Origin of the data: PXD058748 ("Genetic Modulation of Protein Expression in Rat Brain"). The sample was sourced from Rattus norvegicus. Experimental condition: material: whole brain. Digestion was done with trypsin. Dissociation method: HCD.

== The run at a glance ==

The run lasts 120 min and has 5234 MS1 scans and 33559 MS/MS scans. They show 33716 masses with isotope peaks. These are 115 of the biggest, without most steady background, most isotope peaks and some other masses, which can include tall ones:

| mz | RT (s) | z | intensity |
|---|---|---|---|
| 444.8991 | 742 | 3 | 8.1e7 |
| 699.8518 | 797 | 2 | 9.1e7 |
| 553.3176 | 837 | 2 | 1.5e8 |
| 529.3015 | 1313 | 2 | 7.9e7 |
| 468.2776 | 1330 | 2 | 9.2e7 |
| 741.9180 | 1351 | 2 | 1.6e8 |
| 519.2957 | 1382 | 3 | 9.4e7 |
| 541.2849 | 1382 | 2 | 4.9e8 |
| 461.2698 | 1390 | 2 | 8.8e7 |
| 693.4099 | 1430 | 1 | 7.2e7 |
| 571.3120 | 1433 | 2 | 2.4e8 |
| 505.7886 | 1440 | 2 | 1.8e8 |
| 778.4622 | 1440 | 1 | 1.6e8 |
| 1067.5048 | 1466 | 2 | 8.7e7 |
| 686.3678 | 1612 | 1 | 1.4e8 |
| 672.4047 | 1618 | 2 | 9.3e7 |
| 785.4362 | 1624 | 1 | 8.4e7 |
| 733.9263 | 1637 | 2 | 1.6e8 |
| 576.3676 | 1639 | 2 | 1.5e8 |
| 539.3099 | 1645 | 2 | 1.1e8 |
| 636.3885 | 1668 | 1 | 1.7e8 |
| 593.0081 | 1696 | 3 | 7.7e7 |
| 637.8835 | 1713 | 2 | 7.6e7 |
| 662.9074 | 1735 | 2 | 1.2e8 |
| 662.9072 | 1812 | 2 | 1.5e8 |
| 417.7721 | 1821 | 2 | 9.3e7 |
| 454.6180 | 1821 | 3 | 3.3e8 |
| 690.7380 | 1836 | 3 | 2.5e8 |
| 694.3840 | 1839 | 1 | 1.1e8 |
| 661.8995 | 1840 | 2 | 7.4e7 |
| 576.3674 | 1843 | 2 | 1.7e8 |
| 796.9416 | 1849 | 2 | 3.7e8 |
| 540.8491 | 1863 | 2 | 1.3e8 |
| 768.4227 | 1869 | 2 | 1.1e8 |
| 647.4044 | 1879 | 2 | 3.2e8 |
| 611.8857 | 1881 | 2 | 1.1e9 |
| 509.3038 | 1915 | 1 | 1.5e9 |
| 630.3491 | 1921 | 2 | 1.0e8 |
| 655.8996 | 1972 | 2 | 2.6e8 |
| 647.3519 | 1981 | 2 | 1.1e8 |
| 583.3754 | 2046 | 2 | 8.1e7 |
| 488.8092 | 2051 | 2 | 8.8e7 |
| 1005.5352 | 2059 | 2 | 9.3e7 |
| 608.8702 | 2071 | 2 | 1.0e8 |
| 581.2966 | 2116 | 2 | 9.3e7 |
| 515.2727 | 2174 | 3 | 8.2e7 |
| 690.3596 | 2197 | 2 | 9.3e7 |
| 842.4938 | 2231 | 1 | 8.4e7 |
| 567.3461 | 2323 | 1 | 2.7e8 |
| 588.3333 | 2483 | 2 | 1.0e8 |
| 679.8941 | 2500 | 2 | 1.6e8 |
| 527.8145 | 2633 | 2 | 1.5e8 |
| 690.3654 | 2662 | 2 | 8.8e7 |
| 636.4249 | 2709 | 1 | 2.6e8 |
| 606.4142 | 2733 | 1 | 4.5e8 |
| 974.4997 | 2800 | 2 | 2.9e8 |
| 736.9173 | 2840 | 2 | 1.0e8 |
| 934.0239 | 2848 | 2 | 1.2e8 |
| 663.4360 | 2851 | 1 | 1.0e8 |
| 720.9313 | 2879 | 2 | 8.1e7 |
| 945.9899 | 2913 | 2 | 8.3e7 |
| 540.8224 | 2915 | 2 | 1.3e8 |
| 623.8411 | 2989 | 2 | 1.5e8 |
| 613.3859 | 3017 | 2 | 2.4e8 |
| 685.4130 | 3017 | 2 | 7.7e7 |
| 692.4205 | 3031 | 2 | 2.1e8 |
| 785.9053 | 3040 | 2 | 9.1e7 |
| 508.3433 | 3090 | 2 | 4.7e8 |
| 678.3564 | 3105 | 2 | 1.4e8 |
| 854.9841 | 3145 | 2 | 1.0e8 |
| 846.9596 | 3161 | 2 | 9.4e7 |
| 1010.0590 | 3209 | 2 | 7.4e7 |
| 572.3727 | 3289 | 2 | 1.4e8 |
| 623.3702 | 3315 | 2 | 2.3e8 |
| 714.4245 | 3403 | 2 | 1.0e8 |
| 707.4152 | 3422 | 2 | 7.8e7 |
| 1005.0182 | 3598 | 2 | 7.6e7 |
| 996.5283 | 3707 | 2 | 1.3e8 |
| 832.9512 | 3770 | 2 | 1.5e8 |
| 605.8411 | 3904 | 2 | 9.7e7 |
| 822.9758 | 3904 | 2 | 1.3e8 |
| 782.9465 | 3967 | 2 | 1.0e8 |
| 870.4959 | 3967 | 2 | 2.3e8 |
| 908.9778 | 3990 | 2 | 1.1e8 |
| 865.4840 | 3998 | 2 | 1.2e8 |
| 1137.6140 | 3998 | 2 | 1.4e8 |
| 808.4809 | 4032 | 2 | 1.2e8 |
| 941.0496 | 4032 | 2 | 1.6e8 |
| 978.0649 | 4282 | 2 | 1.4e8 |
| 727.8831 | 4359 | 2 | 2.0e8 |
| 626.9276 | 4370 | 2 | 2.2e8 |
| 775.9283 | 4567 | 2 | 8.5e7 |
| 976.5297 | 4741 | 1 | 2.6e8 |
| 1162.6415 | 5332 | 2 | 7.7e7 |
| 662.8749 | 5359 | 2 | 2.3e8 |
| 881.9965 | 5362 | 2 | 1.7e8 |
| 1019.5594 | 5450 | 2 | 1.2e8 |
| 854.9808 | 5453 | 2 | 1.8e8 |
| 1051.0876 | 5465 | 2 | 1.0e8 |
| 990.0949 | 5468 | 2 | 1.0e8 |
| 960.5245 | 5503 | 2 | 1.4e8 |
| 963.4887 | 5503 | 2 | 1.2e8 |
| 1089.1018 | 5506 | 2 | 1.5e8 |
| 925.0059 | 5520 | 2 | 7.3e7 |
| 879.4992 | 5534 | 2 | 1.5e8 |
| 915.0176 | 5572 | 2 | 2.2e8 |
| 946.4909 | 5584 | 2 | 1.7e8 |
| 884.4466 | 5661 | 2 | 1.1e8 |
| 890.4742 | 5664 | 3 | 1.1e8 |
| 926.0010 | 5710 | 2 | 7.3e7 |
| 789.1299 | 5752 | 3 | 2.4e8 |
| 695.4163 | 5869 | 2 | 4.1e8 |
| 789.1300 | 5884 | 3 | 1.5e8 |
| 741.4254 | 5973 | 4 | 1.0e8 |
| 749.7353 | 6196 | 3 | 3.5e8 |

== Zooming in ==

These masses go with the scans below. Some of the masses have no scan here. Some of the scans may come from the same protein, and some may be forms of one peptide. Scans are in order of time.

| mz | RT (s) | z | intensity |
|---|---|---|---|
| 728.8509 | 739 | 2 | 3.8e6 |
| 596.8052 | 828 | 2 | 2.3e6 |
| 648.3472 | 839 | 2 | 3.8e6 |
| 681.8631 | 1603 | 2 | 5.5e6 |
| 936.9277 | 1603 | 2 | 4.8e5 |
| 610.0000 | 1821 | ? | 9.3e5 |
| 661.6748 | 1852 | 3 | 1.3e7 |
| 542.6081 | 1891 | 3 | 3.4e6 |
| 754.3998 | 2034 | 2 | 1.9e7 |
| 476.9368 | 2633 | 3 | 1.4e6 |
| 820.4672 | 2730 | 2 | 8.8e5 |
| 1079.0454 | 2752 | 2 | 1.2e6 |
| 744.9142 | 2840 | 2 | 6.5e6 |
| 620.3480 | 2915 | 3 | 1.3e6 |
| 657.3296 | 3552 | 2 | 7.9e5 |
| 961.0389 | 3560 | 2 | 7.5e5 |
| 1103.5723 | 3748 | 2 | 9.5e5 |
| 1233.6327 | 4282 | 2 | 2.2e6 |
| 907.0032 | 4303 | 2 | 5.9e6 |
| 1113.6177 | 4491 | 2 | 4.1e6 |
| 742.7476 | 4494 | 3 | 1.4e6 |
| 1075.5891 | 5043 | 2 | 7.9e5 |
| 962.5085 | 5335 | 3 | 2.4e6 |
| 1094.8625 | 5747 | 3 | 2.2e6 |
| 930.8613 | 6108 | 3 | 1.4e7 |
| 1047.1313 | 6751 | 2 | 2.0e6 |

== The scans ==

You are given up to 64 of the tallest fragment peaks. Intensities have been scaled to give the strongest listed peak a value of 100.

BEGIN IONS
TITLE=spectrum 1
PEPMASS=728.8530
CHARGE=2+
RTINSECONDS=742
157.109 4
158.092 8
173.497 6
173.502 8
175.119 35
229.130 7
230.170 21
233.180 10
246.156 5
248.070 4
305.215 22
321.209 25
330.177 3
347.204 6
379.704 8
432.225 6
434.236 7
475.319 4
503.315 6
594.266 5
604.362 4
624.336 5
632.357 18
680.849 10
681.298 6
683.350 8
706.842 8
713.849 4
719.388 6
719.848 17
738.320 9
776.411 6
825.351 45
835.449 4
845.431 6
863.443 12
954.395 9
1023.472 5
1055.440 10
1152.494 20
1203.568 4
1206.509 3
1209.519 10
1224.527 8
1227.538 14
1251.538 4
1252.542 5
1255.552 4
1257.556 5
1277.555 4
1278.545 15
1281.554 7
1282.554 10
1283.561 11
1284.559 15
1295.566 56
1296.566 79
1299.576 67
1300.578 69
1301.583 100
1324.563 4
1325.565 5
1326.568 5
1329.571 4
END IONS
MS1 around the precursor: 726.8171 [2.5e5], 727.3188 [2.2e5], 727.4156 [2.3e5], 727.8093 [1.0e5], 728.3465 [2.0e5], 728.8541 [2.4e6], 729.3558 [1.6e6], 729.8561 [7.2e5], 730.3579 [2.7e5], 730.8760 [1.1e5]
Peak labels:
175.119,y1 +R
246.156,y2 +A
347.204,y3 +T
434.236,y4 +S
594.266,y5 +C[+57.0215]
681.298,y6 +S
738.320,y7 +G
825.351,y8 +S
954.395,y9 +E
1055.440,y10 +T
503.315,b2 +[+304.2071]-PT
632.357,b3 +E
719.388,b4 +S
776.411,b5 +G
863.443,b6 +S
1023.472,b7 +C[+57.0215]
157.109,y1-H2O
158.092,y1-NH3
229.130,y2-NH3
330.177,y3-NH3
845.431,b6-H2O
475.319,a2
604.362,a3
835.449,a6
719.848,p-H2O^2
305.215,tag ion
First choice: [+304.2071]-PTESGSC[+57.0215]STAR
P(correct): 99%

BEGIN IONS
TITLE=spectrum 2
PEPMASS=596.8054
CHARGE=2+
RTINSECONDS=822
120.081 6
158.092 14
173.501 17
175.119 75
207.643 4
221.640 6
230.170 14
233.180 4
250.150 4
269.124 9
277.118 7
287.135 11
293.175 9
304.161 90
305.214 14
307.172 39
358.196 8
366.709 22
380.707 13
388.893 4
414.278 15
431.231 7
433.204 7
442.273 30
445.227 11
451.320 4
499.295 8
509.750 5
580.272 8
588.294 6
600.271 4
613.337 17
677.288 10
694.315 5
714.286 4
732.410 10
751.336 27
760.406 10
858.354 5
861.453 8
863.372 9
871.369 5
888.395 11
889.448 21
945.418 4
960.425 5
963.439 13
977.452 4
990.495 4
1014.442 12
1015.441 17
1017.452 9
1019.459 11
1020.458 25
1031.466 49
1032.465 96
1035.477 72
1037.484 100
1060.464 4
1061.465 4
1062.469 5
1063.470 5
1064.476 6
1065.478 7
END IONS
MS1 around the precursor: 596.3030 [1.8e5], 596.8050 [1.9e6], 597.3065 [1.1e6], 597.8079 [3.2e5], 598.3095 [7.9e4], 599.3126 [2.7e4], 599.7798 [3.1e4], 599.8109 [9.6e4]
Peak labels:
175.119,y1 +R
304.161,y2 +E
433.204,y3 +E
580.272,y4 +F
694.315,y5 +N
751.336,y6 +G
442.273,b1 +[+304.2071]-H
499.295,b2 +G
613.337,b3 +N
760.406,b4 +F
380.707,b4^2
889.448,b5 +E
445.227,b5^2
509.750,b6^2 +E
158.092,y1-NH3
287.135,y2-NH3
677.288,y5-NH3
414.278,a1
732.410,a4
861.453,a5
588.294,p-NH3^2
120.081,F immonium
305.214,tag ion
First choice: [+304.2071]-HGNFEER
P(correct): 99%

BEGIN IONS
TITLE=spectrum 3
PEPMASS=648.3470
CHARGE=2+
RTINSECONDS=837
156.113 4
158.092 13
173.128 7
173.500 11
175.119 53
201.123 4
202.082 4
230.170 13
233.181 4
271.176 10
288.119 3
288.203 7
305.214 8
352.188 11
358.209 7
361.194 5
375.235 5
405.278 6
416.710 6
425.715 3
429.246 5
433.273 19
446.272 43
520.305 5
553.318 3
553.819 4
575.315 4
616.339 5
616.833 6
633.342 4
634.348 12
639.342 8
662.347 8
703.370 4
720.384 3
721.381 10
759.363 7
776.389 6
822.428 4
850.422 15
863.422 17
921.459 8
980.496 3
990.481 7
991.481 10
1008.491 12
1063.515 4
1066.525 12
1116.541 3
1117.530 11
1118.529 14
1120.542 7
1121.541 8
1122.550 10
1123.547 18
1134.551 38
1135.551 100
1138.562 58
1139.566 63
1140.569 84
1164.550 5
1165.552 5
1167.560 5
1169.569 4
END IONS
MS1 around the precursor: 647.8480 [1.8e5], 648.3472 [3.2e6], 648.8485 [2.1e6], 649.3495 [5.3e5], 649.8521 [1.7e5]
Peak labels:
175.119,y1 +R
288.203,y2 +L
375.235,y3 +S
446.272,y4 +A
575.315,y5 +E
662.347,y6 +S
776.389,y7 +N
863.422,y8 +S
433.273,b1 +[+304.2071]-Q
520.305,b2 +S
634.348,b3 +N
721.381,b4 +S
850.422,b5 +E
921.459,b6 +A
1008.491,b7 +S
158.092,y1-NH3
271.176,y2-NH3
358.209,y3-NH3
429.246,y4-NH3
759.363,y7-NH3
616.339,b3-H2O
703.370,b4-H2O
990.481,b7-H2O
405.278,a1
822.428,a5
980.496,a7
639.342,p-H2O^2
288.119,internal SEA
305.214,tag ion
First choice: [+304.2071]-QSNSEASLR
P(correct): 99%

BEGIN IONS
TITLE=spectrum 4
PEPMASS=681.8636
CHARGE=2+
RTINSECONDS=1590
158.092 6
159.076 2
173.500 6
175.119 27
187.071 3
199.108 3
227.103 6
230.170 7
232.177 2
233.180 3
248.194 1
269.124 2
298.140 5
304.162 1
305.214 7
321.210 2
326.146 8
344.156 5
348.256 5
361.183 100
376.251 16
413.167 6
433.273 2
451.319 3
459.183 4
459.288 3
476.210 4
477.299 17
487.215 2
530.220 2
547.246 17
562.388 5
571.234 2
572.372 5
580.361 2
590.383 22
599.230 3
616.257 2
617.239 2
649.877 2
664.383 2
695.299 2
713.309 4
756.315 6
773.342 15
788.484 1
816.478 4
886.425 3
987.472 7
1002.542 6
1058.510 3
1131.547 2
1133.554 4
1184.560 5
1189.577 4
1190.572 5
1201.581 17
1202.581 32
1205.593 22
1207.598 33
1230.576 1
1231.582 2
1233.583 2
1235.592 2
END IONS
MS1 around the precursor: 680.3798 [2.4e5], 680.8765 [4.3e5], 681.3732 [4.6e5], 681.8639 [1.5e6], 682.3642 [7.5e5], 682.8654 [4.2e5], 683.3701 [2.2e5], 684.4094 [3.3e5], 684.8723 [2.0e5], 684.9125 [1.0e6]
Peak labels:
175.119,y1 +R
304.162,y2 +E
361.183,y3 +G
476.210,y4 +D
547.246,y5 +A
773.342,y7 +PE
886.425,y8 +L
987.472,y9 +T
376.251,b1 +[+304.2071]-A
477.299,b2 +T
590.383,b3 +L
816.478,b5 +PE
1002.542,b7 +AD
158.092,y1-NH3
344.156,y3-NH3
459.183,y4-NH3
530.220,y5-NH3
756.315,y7-NH3
459.288,b2-H2O
572.372,b3-H2O
348.256,a1
562.388,a3
788.484,a5
159.076,internal AD-CO
187.071,internal AD
199.108,internal PE-CO
227.103,internal PE
298.140,internal PEA
413.167,internal PEAD
599.230,internal PEADGE
305.214,tag ion
First choice: [+304.2071]-ATLPEADGER
P(correct): 99%

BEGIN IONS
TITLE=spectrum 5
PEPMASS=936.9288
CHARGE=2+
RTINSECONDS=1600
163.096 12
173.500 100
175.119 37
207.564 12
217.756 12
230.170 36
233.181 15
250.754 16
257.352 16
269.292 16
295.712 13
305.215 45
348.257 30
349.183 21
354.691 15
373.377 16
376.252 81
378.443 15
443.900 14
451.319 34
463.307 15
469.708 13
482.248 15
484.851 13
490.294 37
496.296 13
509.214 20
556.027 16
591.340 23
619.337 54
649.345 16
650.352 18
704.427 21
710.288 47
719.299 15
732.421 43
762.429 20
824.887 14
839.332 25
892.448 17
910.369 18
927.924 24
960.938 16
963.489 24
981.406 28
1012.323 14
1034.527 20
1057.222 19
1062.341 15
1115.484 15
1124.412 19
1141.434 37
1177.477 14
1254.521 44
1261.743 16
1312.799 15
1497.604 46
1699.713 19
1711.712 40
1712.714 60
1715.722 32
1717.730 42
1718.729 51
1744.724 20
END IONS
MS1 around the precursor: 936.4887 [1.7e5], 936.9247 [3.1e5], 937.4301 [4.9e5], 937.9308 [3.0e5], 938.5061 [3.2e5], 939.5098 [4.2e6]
Peak labels:
175.119,y1 +R
349.183,y3 +SS
509.214,y4 +C[+57.0215]
710.288,y6 +SN
839.332,y7 +E
910.369,y8 +A
981.406,y9 +A
1141.434,y10 +C[+57.0215]
1254.521,y11 +L
1497.604,y13 +NE
376.252,b1 +[+304.2071]-A
490.294,b2 +N
619.337,b3 +E
732.421,b4 +L
892.448,b5 +C[+57.0215]
963.489,b6 +A
1034.527,b7 +A
1124.412,y10-NH3
348.257,a1
591.340,a3
704.427,a4
927.924,p-H2O^2
305.215,tag ion
First choice: [+304.2071]-ANELC[+57.0215]AAESNC[+57.0215]SSR
P(correct): 99%

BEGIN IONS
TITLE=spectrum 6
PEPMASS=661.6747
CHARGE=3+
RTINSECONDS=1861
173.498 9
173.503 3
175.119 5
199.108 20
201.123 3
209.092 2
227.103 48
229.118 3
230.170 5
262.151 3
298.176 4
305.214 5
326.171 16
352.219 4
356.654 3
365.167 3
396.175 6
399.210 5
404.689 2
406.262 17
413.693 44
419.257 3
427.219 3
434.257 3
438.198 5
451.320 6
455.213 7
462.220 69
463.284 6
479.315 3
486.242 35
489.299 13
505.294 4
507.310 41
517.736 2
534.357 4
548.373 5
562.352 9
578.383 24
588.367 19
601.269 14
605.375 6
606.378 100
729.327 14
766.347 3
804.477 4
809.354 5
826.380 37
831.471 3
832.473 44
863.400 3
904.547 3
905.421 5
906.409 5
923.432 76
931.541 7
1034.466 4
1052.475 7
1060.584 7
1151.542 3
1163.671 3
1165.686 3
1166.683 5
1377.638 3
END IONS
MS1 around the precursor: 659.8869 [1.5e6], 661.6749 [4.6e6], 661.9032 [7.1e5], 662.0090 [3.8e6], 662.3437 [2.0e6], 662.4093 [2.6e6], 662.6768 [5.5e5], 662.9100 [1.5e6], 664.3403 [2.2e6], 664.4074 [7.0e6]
Peak labels:
175.119,y1 +R
262.151,y2 +S
399.210,y3 +H
486.242,y4 +S
601.269,y5 +D
729.327,y6 +Q
365.167,y6^2
826.380,y7 +P
413.693,y7^2
923.432,y8 +P
462.220,y8^2
1052.475,y9 +E
1151.542,y10 +V
1377.638,y12 +PE
406.262,b1 +[+304.2071]-T
507.310,b2 +T
606.378,b3 +V
832.473,b5 +PE
931.541,b6 +V
1060.584,b7 +E
356.654,y6-NH3^2
809.354,y7-NH3
404.689,y7-H2O^2
905.421,y8-H2O
906.409,y8-NH3
1034.466,y9-H2O
517.736,y9-H2O^2
489.299,b2-H2O
588.367,b3-H2O
479.315,a2
578.383,a3
804.477,a5
199.108,internal PE-CO
201.123,internal TV
209.092,internal PE-H2O
227.103,internal PE
229.118,internal EV
298.176,internal TVP
326.171,internal VPE
427.219,internal TVPE
438.198,internal PPQD
455.213,internal PEVE
305.214,tag ion
First choice: [+304.2071]-TTVPEVEPPQDSHSR
P(correct): 99%

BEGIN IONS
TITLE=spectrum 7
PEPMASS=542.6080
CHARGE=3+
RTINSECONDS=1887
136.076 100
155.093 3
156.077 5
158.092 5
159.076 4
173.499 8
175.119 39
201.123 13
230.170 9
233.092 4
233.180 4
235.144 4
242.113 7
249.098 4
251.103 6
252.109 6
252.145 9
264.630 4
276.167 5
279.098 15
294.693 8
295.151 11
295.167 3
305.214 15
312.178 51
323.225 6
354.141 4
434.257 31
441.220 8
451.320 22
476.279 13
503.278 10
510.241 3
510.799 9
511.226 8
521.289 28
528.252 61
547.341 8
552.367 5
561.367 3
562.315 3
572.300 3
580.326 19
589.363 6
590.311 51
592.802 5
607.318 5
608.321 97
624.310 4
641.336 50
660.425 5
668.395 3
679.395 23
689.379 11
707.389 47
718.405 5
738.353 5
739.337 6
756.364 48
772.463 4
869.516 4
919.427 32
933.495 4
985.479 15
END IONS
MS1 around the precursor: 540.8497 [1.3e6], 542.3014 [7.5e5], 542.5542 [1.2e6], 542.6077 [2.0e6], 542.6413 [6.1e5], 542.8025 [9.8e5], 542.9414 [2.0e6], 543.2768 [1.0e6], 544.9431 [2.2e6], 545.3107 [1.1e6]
Peak labels:
175.119,y1 +R
312.178,y2 +H
441.220,y3 +E
528.252,y4 +S
264.630,y4^2
641.336,y5 +I
756.364,y6 +D
919.427,y7 +Y
434.257,b1 +[+304.2071]-E
521.289,b2 +S
608.321,b3 +S
707.389,b4 +V
985.479,b6 +YD
158.092,y1-NH3
295.151,y2-NH3
510.241,y4-H2O
511.226,y4-NH3
624.310,y5-NH3
738.353,y6-H2O
739.337,y6-NH3
503.278,b2-H2O
590.311,b3-H2O
689.379,b4-H2O
580.326,a3
679.395,a4
201.123,internal IS
251.103,internal YD-CO
279.098,internal YD
354.141,internal SEH
136.076,Y immonium
305.214,tag ion
First choice: [+304.2071]-ESSVYDISEHR
P(correct): 99%

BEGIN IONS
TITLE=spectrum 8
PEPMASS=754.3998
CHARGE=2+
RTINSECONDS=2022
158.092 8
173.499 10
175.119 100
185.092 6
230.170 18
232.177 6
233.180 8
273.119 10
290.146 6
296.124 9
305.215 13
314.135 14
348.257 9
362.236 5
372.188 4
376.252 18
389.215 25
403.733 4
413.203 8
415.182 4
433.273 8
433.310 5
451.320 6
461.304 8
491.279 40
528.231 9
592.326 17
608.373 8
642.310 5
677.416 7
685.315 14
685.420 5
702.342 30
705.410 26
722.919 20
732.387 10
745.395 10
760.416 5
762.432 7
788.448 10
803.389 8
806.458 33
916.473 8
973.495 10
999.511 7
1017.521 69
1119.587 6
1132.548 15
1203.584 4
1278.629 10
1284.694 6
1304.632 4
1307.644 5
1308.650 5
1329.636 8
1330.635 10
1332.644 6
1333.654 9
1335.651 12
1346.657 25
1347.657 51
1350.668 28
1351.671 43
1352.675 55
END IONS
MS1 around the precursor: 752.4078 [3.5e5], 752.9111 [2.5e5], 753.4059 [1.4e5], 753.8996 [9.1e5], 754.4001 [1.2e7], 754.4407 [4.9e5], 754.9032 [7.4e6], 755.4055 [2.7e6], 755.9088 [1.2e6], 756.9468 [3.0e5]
Peak labels:
175.119,y1 +R
290.146,y2 +D
389.215,y3 +V
702.342,y6 +PSE
803.389,y7 +T
916.473,y8 +L
1017.521,y9 +T
1132.548,y10 +D
376.252,b1 +[+304.2071]-A
491.279,b2 +D
592.326,b3 +T
705.410,b4 +L
806.458,b5 +T
1119.587,b8 +PSE
158.092,y1-NH3
273.119,y2-NH3
372.188,y3-NH3
685.315,y6-NH3
999.511,y9-H2O
788.448,b5-H2O
348.257,a1
677.416,a4
745.395,p-H2O^2
185.092,internal PS
296.124,internal PSE-H2O
314.135,internal PSE
413.203,internal PSEV
415.182,internal TPSE
528.231,internal PSEVD
305.215,tag ion
First choice: [+304.2071]-ADTLTPSEVDR
P(correct): 99%

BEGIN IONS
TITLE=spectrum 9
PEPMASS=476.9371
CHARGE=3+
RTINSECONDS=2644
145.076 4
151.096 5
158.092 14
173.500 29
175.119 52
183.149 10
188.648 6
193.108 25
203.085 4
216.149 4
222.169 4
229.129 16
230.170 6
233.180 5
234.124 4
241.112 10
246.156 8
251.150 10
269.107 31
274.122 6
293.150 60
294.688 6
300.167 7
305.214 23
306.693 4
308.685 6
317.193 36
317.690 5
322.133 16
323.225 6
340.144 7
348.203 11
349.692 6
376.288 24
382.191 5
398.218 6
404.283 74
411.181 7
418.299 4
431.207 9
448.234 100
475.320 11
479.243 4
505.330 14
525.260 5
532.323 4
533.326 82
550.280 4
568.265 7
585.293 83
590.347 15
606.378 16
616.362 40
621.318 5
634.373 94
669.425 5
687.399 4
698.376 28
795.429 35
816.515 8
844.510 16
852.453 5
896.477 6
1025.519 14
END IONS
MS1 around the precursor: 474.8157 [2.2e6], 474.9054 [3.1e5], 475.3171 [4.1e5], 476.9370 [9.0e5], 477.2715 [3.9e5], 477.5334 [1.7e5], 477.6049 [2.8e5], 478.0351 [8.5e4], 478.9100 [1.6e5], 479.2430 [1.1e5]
Peak labels:
175.119,y1 +R
246.156,y2 +A
317.193,y3 +A
448.234,y4 +M
585.293,y5 +H
293.150,y5^2
698.376,y6 +L
349.692,y6^2
795.429,y7 +P
398.218,y7^2
896.477,y8 +T
1025.519,y9 +E
404.283,b1 +[+304.2071]-V
533.326,b2 +E
634.373,b3 +T
844.510,b5 +PL
158.092,y1-NH3
229.129,y2-NH3
300.167,y3-NH3
431.207,y4-NH3
568.265,y5-NH3
616.362,b3-H2O
376.288,a1
505.330,a2
606.378,a3
816.515,a5
203.085,internal MA
241.112,internal HM-CO
251.150,internal LH
269.107,internal HM
274.122,internal MAA
340.144,internal HMA
348.203,internal PLH
382.191,internal LHM
411.181,internal HMAA
479.243,internal PLHM
550.280,internal PLHMA
621.318,internal PLHMAA
305.214,tag ion
First choice: [+304.2071]-VETPLHMAAR
P(correct): 99%

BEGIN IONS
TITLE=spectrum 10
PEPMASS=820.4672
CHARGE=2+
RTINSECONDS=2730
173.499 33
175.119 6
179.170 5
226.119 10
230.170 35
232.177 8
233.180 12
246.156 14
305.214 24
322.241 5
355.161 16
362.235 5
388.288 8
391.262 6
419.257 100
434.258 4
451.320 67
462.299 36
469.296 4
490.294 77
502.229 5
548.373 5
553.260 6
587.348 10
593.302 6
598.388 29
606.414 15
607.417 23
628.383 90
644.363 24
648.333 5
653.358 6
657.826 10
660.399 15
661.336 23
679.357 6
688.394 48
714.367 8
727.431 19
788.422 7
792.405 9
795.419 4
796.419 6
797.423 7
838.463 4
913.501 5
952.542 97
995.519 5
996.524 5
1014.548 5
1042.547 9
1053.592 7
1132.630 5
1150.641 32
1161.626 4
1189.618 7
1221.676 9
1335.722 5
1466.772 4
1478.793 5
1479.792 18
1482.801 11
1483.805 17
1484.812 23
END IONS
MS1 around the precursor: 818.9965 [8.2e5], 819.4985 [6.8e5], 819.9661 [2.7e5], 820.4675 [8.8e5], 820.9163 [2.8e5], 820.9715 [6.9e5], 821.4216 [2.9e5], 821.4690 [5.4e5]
Peak labels:
451.320,y1 +K[+304.2071]
598.388,y2 +F
727.431,y3 +E
952.542,y5 +PQ
1053.592,y6 +T
1150.641,y7 +P
1221.676,y8 +A
419.257,b1 +[+304.2071]-N
490.294,b2 +A
587.348,b3 +P
688.394,b4 +T
913.501,b6 +PQ
1042.547,b7 +E
1189.618,b8 +F
838.463,y4-NH3
1132.630,y7-H2O
391.262,a1
462.299,a2
660.399,a4
1014.548,a7
1161.626,a8
226.119,internal PQ
355.161,internal PQE
502.229,internal PQEF
553.260,internal PTPQE
305.214,tag ion
First choice: [+304.2071]-NAPTPQEFK[+304.2071]
P(correct): 99%

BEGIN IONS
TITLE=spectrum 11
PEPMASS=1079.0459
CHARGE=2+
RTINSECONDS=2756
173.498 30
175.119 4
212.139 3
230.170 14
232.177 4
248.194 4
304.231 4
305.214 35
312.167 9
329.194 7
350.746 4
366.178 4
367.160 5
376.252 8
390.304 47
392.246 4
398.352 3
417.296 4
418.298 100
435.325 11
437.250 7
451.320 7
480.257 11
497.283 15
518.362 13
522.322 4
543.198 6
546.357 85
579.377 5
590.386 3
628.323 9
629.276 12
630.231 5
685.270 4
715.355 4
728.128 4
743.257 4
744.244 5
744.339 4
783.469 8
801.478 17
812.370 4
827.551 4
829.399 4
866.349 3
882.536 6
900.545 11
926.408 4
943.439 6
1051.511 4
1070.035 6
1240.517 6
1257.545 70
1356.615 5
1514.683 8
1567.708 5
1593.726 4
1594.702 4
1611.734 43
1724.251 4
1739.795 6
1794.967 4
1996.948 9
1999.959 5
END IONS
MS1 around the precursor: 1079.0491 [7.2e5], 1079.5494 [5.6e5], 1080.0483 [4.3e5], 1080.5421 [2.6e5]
Peak labels:
175.119,y1 +R
329.194,y3 +GP
497.283,y5 +PA
628.323,y6 +M
715.355,y7 +S
829.399,y8 +N
943.439,y9 +N
1257.545,y12 +PGC[+57.0215]
629.276,y12^2
1356.615,y13 +V
1514.683,y15 +GT
1611.734,y16 +P
1739.795,y17 +Q
418.298,b1 +[+304.2071]-I
546.357,b2 +Q
801.478,b5 +PGT
900.545,b6 +V
312.167,y3-NH3
480.257,y5-NH3
812.370,y8-NH3
926.408,y9-NH3
1240.517,y12-NH3
1593.726,y16-H2O
1594.702,y16-NH3
783.469,b5-H2O
882.536,b6-H2O
390.304,a1
518.362,a2
1070.035,p-H2O^2
543.198,internal PGC[+57.0215]NN
630.231,internal PGC[+57.0215]NNS
305.214,tag ion
First choice: [+304.2071]-IQPGTVPGC[+57.0215]NNSMPAGPR
P(correct): 99%

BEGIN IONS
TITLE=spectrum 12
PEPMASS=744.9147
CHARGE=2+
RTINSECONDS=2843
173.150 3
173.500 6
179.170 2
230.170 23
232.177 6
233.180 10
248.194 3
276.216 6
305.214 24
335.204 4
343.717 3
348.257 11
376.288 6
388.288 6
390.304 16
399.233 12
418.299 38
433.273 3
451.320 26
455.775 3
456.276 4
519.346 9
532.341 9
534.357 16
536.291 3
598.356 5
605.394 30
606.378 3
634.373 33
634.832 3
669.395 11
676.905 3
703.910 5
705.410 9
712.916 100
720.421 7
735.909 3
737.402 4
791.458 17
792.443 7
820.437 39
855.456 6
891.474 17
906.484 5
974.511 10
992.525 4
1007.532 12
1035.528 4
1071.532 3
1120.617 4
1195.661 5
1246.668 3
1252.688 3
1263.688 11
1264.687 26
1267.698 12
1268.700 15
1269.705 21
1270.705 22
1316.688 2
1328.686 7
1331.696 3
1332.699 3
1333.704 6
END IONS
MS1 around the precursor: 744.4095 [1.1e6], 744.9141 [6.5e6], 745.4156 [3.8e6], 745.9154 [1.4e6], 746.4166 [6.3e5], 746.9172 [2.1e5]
Peak labels:
451.320,y1 +K[+304.2071]
598.356,y2 +M[+15.9949]
669.395,y3 +A
855.456,y5 +AD
1071.532,y7 +TD
418.299,b1 +[+304.2071]-L
519.346,b2 +T
634.373,b3 +D
705.410,b4 +A
820.437,b5 +D
891.474,b6 +A
534.357,y2-CH4SO
605.394,y3-CH4SO
720.421,y4-CH4SO
791.458,y5-CH4SO
906.484,y6-CH4SO
1007.532,y7-CH4SO
974.511,b7-CH4SO
390.304,a1
606.378,a3
792.443,a5
712.916,p-CH4SO^2
735.909,p-H2O^2
305.214,tag ion
First choice: [+304.2071]-LTDADAM[+15.9949]K[+304.2071]
P(correct): 99%

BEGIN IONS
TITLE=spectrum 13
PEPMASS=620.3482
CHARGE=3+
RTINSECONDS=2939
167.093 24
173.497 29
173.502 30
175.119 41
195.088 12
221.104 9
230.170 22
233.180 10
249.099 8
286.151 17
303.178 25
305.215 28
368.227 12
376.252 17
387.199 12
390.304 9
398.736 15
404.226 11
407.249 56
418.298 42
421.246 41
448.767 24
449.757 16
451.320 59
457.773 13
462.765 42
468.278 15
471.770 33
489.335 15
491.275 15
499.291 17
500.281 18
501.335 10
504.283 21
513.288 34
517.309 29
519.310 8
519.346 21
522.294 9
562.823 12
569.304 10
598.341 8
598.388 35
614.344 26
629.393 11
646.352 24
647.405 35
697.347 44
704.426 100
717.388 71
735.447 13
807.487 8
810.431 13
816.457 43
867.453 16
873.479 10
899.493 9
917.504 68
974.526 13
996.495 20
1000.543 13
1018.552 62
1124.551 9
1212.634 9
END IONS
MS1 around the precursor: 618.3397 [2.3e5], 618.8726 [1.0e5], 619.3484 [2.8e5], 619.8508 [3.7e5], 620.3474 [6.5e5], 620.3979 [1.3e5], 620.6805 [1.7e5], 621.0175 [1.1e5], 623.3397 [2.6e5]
Peak labels:
175.119,y1 +R
303.178,y2 +Q
404.226,y3 +T
517.309,y4 +L
646.352,y5 +E
717.388,y6 +A
816.457,y7 +V
917.504,y8 +T
1018.552,y9 +T
1212.634,y11 +GH
418.298,b1 +[+304.2071]-L
519.346,b2 +T
647.405,b3 +Q
704.426,b4 +G
421.246,b5^2 +H
471.770,b6^2 +T
522.294,b7^2 +T
286.151,y2-NH3
387.199,y3-NH3
500.281,y4-NH3
899.493,y8-H2O
1000.543,y9-H2O
569.304,y10-H2O^2
501.335,b2-H2O
629.393,b3-H2O
462.765,b6-H2O^2
513.288,b7-H2O^2
562.823,b8-H2O^2
598.341,b9-H2O^2
390.304,a1
614.344,p-H2O^3
167.093,internal GH-CO
195.088,internal GH
305.215,tag ion
First choice: [+304.2071]-LTQGHTTVAELTQR
P(correct): 99%

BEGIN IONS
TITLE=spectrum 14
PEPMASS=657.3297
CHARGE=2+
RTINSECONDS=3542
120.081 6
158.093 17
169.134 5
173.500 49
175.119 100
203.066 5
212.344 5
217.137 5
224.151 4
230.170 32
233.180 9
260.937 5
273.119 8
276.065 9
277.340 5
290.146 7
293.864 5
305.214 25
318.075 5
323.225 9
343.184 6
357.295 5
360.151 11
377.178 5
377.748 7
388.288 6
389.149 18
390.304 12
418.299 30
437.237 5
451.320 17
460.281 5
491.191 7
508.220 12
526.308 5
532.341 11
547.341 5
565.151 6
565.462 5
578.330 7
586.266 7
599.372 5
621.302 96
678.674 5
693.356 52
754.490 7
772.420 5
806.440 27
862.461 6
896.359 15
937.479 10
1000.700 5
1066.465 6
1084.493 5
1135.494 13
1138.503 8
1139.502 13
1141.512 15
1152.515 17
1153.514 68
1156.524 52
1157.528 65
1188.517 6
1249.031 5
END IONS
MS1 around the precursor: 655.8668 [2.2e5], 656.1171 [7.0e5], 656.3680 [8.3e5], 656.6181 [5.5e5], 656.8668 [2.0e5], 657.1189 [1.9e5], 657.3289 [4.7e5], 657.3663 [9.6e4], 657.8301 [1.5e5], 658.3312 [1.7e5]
Peak labels:
175.119,y1 +R
290.146,y2 +D
377.178,y3 +S
508.220,y4 +M
621.302,y5 +L
896.359,y7 +C[+57.0215]D
418.299,b1 +[+304.2071]-I
578.330,b2 +C[+57.0215]
693.356,b3 +D
806.440,b4 +L
937.479,b5 +M
158.093,y1-NH3
273.119,y2-NH3
360.151,y3-NH3
491.191,y4-NH3
390.304,a1
203.066,internal SD
276.065,internal C[+57.0215]D
389.149,internal C[+57.0215]DL
305.214,tag ion
First choice: [+304.2071]-IC[+57.0215]DLMSDR
P(correct): 99%

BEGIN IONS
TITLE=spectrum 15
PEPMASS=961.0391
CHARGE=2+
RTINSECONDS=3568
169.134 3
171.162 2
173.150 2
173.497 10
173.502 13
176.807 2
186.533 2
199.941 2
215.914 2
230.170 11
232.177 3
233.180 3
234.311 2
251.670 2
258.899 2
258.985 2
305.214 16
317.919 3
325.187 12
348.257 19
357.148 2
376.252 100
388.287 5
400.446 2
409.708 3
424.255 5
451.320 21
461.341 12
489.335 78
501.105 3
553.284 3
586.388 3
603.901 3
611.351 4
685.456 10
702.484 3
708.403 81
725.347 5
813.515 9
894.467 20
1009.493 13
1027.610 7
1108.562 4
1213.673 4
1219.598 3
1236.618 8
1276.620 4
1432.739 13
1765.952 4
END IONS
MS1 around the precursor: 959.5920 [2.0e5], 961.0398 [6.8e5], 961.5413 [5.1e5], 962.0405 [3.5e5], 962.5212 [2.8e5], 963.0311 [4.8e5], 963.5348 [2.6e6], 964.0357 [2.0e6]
Peak labels:
451.320,y1 +K[+304.2071]
611.351,y2 +C[+57.0215]
708.403,y3 +P
894.467,y5 +GE
1009.493,y6 +D
1108.562,y7 +V
1236.618,y8 +Q
1432.739,y10 +PV
376.252,b1 +[+304.2071]-A
489.335,b2 +I
586.388,b3 +P
685.456,b4 +V
813.515,b5 +Q
1027.610,b7 +VD
1213.673,b9 +GE
1219.598,y8-NH3
348.257,a1
461.341,a2
325.187,internal PVQ
424.255,internal PVQV
305.214,tag ion
First choice: [+304.2071]-AIPVQVDGEPC[+57.0215]K[+304.2071]
P(correct): 99%

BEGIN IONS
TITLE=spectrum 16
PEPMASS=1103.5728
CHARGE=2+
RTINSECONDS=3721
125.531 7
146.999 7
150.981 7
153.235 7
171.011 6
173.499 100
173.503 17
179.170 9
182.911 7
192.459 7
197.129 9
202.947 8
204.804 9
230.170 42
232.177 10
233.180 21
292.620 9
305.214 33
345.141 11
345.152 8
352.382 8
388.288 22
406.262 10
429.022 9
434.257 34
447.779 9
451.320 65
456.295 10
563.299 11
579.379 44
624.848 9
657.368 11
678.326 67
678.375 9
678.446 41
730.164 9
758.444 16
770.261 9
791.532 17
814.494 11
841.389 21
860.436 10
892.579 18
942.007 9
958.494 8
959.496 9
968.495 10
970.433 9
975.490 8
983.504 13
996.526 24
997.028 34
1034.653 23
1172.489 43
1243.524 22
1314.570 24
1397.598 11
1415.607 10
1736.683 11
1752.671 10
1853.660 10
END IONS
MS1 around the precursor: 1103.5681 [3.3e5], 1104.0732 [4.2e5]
Peak labels:
451.320,y1 +K[+304.2071]
579.379,y2 +Q
678.446,y3 +V
791.532,y4 +I
892.579,y5 +T
1034.653,y7 +AA
434.257,b1 +[+304.2071]-E
563.299,b2 +E
678.326,b3 +D
841.389,b4 +Y
970.433,b5 +E
1172.489,b7 +SD
1243.524,b8 +A
1314.570,b9 +A
1415.607,b10 +T
1397.598,b10-H2O
406.262,a1
345.141,internal SDAA
305.214,tag ion
First choice: [+304.2071]-EEDYESDAATIVQK[+304.2071]
P(correct): 99%

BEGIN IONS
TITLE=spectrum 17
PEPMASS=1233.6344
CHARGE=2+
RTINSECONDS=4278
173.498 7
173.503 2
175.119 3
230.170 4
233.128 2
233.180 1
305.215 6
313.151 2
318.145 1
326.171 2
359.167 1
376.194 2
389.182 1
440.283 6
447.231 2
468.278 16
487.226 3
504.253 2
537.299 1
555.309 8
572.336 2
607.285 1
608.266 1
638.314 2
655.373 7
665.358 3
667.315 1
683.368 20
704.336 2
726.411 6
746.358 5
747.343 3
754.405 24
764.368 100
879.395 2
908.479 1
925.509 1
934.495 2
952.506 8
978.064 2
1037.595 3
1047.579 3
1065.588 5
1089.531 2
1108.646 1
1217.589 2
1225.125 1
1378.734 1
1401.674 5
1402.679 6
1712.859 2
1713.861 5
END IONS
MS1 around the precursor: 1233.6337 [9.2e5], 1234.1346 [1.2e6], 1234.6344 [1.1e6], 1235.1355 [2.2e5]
Peak labels:
175.119,y1 +R
376.194,y4 +GSG
447.231,y5 +A
504.253,y6 +G
667.315,y7 +Y
764.368,y8 +P
879.395,y9 +D
1089.531,y11 +PL
1217.589,y13 +GA
1401.674,y15 +PS
1712.859,y18 +PTL
468.278,b1 +[+304.2071]-Y
555.309,b2 +S
683.368,b3 +Q
754.405,b4 +A
952.506,b6 +PT
1065.588,b7 +L
359.167,y4-NH3
487.226,y6-NH3
746.358,y8-H2O
747.343,y8-NH3
537.299,b2-H2O
665.358,b3-H2O
934.495,b6-H2O
1047.579,b7-H2O
440.283,a1
655.373,a3
726.411,a4
1037.595,a7
1225.125,p-NH3^2
313.151,internal PSGA
318.145,internal PYG
326.171,internal PLD
389.182,internal PYGA
305.215,tag ion
1402.679,y15+i
First choice: [+304.2071]-YSQAPTLPSGAPLDPYGAGSGR
P(correct): 99%

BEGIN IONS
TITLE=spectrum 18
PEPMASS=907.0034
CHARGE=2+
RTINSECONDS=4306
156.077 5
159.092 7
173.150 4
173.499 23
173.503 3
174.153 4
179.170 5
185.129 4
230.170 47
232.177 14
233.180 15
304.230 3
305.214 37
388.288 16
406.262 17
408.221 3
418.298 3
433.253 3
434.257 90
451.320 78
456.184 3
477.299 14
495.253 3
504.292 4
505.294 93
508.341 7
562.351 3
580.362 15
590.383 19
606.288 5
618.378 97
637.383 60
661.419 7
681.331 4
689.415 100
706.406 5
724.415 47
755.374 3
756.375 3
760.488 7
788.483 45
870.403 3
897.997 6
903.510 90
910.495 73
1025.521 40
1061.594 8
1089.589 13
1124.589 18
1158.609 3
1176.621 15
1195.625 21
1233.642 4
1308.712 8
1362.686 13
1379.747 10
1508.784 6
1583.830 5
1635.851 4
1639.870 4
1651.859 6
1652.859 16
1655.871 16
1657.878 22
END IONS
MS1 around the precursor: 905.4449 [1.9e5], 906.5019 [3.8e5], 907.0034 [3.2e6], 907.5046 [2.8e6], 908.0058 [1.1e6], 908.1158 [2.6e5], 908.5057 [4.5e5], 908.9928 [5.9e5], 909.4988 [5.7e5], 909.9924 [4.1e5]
Peak labels:
451.320,y1 +K[+304.2071]
580.362,y2 +E
637.383,y3 +G
724.415,y4 +S
910.495,y5 +W
1025.521,y6 +D
1124.589,y7 +V
1195.625,y8 +A
1308.712,y9 +L
1379.747,y10 +A
434.257,b1 +[+304.2071]-E
505.294,b2 +A
618.378,b3 +L
689.415,b4 +A
788.483,b5 +V
903.510,b6 +D
1089.589,b7 +W
1176.621,b8 +S
1233.642,b9 +G
1362.686,b10 +E
562.351,y2-H2O
706.406,y4-H2O
1158.609,b8-H2O
406.262,a1
477.299,a2
590.383,a3
661.419,a4
760.488,a5
1061.594,a7
897.997,p-H2O^2
185.129,internal AL
159.092,W immonium
305.214,tag ion
First choice: [+304.2071]-EALAVDWSGEK[+304.2071]
P(correct): 99%

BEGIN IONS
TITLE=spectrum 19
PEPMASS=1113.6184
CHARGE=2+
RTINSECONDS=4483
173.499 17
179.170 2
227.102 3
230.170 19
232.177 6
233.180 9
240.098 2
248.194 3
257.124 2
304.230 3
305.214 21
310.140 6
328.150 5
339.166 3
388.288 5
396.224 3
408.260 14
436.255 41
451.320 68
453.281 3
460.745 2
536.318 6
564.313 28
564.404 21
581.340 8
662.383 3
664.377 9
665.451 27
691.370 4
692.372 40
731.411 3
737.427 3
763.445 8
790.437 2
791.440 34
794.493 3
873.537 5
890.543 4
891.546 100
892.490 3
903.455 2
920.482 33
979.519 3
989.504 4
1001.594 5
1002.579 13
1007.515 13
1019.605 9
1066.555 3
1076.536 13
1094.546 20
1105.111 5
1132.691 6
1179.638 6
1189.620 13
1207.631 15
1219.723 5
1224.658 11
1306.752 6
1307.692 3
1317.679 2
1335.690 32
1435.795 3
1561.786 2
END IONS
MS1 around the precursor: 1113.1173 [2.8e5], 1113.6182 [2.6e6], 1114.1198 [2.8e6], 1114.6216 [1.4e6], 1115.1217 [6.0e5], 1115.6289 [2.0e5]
Peak labels:
451.320,y1 +K[+304.2071]
564.404,y2 +L
665.451,y3 +T
794.493,y4 +E
891.546,y5 +P
1019.605,y6 +Q
1132.691,y7 +L
1219.723,y8 +S
1306.752,y9 +S
1435.795,y10 +E
436.255,b1 +[+304.2071]-M
564.313,b2 +Q
692.372,b3 +Q
791.440,b4 +V
920.482,b5 +E
1007.515,b6 +S
1094.546,b7 +S
1207.631,b8 +L
1335.690,b9 +Q
1561.786,b11 +PE
873.537,y5-H2O
1001.594,y6-H2O
1002.579,y6-NH3
903.455,b5-NH3
989.504,b6-H2O
1076.536,b7-H2O
1189.620,b8-H2O
1317.679,b9-H2O
408.260,a1
536.318,a2
664.377,a3
763.445,a4
892.490,a5
979.519,a6
1066.555,a7
1179.638,a8
1307.692,a9
1105.111,p-NH3^2
227.102,internal PE
257.124,internal QQ
310.140,internal PET-H2O
328.150,internal PET
305.214,tag ion
First choice: [+304.2071]-MQQVESSLQPETLK[+304.2071]
P(correct): 99%

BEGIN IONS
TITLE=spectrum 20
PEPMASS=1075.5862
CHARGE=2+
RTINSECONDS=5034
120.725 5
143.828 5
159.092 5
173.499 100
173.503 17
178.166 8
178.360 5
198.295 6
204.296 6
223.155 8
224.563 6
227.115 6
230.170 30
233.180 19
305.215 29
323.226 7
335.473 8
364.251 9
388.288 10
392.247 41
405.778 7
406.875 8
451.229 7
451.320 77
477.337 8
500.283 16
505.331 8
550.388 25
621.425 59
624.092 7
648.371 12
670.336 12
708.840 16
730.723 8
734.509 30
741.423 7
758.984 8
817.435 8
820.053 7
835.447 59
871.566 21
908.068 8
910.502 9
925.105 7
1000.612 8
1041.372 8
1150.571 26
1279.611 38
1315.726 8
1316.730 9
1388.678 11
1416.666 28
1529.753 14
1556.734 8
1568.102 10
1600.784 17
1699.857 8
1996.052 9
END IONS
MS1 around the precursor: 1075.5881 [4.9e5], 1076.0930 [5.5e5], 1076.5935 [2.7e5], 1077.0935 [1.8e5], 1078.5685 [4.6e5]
Peak labels:
451.320,y1 +K[+304.2071]
550.388,y2 +V
621.425,y3 +A
734.509,y4 +L
871.566,y5 +H
1000.612,y6 +E
1315.726,y8 +WE
392.247,b1 +[+304.2071]-S
505.331,b2 +L
835.447,b5 +TND
1150.571,b7 +WE
1279.611,b8 +E
1416.666,b9 +H
708.840,b9^2
1529.753,b10 +L
1600.784,b11 +A
1699.857,b12 +V
817.435,b5-H2O
364.251,a1
477.337,a2
1388.678,a9
451.229,internal EHLA
159.092,W immonium
305.215,tag ion
1316.730,y8+i
First choice: [+304.2071]-SLTNDWEEHLAVK[+304.2071]
P(correct): 99%

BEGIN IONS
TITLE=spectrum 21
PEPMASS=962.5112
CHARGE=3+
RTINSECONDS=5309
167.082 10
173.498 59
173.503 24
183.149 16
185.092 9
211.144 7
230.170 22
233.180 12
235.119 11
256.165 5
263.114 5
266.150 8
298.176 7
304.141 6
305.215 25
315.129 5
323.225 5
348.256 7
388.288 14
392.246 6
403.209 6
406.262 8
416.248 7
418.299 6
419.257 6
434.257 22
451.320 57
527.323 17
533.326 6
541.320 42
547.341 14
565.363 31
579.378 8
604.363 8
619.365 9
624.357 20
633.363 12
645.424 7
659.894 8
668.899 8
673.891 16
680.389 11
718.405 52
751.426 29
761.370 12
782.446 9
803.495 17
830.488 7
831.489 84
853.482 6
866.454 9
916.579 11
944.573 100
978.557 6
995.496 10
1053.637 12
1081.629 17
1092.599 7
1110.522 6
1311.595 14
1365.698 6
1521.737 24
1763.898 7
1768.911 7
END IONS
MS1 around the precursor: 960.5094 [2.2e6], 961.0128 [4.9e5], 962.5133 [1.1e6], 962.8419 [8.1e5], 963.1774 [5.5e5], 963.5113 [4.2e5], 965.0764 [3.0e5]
Peak labels:
451.320,y1 +K[+304.2071]
565.363,y2 +N
680.389,y3 +D
751.426,y4 +A
866.454,y5 +D
995.496,y6 +E
1110.522,y7 +D
1311.595,y9 +SN
1521.737,y11 +PI
761.370,y11^2
434.257,b1 +[+304.2071]-E
547.341,b2 +I
604.363,b3 +G
718.405,b4 +N
831.489,b5 +L
944.573,b6 +L
1081.629,b7 +H
541.320,b7^2
633.363,b9^2 +PS
624.357,b9-H2O^2
673.891,b10-H2O^2
406.262,a1
803.495,a5
916.579,a6
1053.637,a7
167.082,internal PS-H2O
183.149,internal PI-CO
185.092,internal PS
211.144,internal PI
235.119,internal HP
298.176,internal PIS
305.215,tag ion
First choice: [+304.2071]-EIGNLLHPSVPISNDEDADNK[+304.2071]
P(correct): 99%

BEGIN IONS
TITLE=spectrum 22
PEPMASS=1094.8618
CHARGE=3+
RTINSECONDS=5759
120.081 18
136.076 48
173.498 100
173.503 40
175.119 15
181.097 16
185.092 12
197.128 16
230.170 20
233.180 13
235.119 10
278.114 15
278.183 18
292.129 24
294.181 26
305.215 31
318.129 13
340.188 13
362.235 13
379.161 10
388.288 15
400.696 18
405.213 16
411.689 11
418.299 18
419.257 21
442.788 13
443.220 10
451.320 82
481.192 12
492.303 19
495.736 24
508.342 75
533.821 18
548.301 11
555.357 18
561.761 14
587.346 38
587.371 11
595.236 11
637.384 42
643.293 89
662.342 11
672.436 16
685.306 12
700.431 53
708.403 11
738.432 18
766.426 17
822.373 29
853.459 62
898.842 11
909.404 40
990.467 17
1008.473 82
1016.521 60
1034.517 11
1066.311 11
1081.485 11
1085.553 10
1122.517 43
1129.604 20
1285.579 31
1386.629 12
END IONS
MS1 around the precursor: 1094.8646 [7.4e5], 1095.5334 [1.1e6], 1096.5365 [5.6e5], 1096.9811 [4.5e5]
Peak labels:
451.320,y1 +K[+304.2071]
508.342,y2 +G
637.384,y3 +E
766.426,y4 +E
853.459,y5 +S
1016.521,y6 +Y
1129.604,y7 +L
419.257,b1 +[+304.2071]-N
548.301,b2 +E
662.342,b3 +N
822.373,b4 +C[+57.0215]
909.404,b5 +S
1008.473,b6 +V
1122.517,b7 +N
1285.579,b8 +Y
1386.629,b9 +T
990.467,b6-H2O
278.114,internal NY
292.129,internal YQ
318.129,internal TTD
379.161,internal NYT
405.213,internal IYQ
481.192,internal YTTD
120.081,F immonium
136.076,Y immonium
305.215,tag ion
First choice: [+304.2071]-NENC[+57.0215]SVNYTTDFIYQLYSEEGK[+304.2071]
P(correct): 99%

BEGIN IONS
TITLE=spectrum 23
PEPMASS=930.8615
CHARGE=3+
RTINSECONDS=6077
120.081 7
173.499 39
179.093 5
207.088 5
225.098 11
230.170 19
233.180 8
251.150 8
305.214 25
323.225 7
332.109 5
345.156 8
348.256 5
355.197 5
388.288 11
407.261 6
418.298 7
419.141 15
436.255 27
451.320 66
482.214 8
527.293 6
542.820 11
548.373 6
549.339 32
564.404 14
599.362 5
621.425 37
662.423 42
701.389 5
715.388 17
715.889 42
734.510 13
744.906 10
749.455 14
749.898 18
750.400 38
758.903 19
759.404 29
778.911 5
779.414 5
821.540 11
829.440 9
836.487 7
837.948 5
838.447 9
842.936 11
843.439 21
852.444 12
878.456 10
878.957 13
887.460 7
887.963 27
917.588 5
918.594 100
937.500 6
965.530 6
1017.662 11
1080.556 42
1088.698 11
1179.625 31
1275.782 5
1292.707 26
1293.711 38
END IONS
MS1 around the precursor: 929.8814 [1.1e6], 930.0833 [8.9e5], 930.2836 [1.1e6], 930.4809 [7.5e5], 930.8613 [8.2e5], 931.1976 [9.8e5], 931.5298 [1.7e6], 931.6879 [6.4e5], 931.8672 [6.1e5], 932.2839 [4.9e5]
Peak labels:
451.320,y1 +K[+304.2071]
564.404,y2 +L
621.425,y3 +G
734.510,y4 +L
821.540,y5 +S
918.594,y6 +P
1017.662,y7 +V
1088.698,y8 +A
436.255,b1 +[+304.2071]-M
549.339,b2 +L
662.423,b3 +I
749.455,b4 +S
836.487,b5 +S
965.530,b6 +E
1080.556,b7 +D
1179.625,b8 +V
1292.707,b9 +L
715.388,b10^2 +H
758.903,b11^2 +S
887.460,b13^2 +WA
749.898,b11-H2O^2
842.936,b12-H2O^2
878.456,b13-H2O^2
207.088,internal HS-H2O
225.098,internal HS
251.150,internal LH
332.109,internal SED
345.156,internal SWA
355.197,internal AVPS
419.141,internal SSED
482.214,internal HSWA
305.214,tag ion
759.404,b11^2+i
843.439,b12-H2O^2+i
878.957,b13-H2O^2+i
1293.711,b9+i
First choice: [+304.2071]-MLISSEDVLHSWAVPSLGLK[+304.2071]
P(correct): 99%

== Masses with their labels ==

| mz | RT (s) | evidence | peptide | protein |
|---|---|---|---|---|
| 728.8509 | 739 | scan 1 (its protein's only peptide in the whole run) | [+304.2071]-PTESGSC[+57.0215]STAR | Wdr37 (rests on one peptide) |
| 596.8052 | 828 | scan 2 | [+304.2071]-HGNFEER | Ppfia3 |
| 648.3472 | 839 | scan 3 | [+304.2071]-QSNSEASLR | Pdcd6ip |
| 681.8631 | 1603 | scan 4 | [+304.2071]-ATLPEADGER | Actn2 |
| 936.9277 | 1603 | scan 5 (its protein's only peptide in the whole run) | [+304.2071]-ANELC[+57.0215]AAESNC[+57.0215]SSR | Gfra2 (rests on one peptide) |
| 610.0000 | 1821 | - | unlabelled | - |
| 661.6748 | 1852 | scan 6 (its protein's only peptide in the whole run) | [+304.2071]-TTVPEVEPPQDSHSR | Prph (rests on one peptide) |
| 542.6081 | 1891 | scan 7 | [+304.2071]-ESSVYDISEHR | Grin2b |
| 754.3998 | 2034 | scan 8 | [+304.2071]-ADTLTPSEVDR | Septin4 |
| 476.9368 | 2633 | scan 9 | [+304.2071]-VETPLHMAAR | Ank1 |
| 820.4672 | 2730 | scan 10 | [+304.2071]-NAPTPQEFK[+304.2071] | Ncam1 |
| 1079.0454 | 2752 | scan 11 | [+304.2071]-IQPGTVPGC[+57.0215]NNSMPAGPR | Plppr4 |
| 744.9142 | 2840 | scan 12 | [+304.2071]-LTDADAM[+15.9949]K[+304.2071] | Atp5f1a |
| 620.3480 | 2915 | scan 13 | [+304.2071]-LTQGHTTVAELTQR | Plec |
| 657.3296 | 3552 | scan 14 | [+304.2071]-IC[+57.0215]DLMSDR | Grin2b |
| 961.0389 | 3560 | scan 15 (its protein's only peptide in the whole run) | [+304.2071]-AIPVQVDGEPC[+57.0215]K[+304.2071] | Dgkz (rests on one peptide) |
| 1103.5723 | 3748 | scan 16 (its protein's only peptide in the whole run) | [+304.2071]-EEDYESDAATIVQK[+304.2071] | Ubr4 (rests on one peptide) |
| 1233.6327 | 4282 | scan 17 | [+304.2071]-YSQAPTLPSGAPLDPYGAGSGR | Ppfia3 |
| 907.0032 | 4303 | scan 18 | [+304.2071]-EALAVDWSGEK[+304.2071] | Sae1 |
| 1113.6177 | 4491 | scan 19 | [+304.2071]-MQQVESSLQPETLK[+304.2071] | Serpina3c (or a close relative) |
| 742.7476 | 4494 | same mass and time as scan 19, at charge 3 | [+304.2071]-MQQVESSLQPETLK[+304.2071] | Serpina3c (or a close relative) |
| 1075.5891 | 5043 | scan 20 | [+304.2071]-SLTNDWEEHLAVK[+304.2071] | Hsp90aa1 |
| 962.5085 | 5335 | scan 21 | [+304.2071]-EIGNLLHPSVPISNDEDADNK[+304.2071] | Sars1 |
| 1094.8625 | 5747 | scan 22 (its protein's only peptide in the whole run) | [+304.2071]-NENC[+57.0215]SVNYTTDFIYQLYSEEGK[+304.2071] | Pfkp (rests on one peptide) |
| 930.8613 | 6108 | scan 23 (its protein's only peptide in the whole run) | [+304.2071]-MLISSEDVLHSWAVPSLGLK[+304.2071] | Mt-co2 (rests on one peptide) |
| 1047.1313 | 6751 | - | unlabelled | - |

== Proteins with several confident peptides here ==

- Scans 2 and 17: 2 peptides of Liprin-alpha-3 (Ppfia3, Q91Z79). These scans cover residues 392-398 and 517-538 of its 1192 residues.
- Scans 7 and 14: 2 peptides of Glutamate receptor ionotropic, NMDA 2B (Grin2b, Q00960). These scans cover residues 85-92 and 928-938 of its 1482 residues.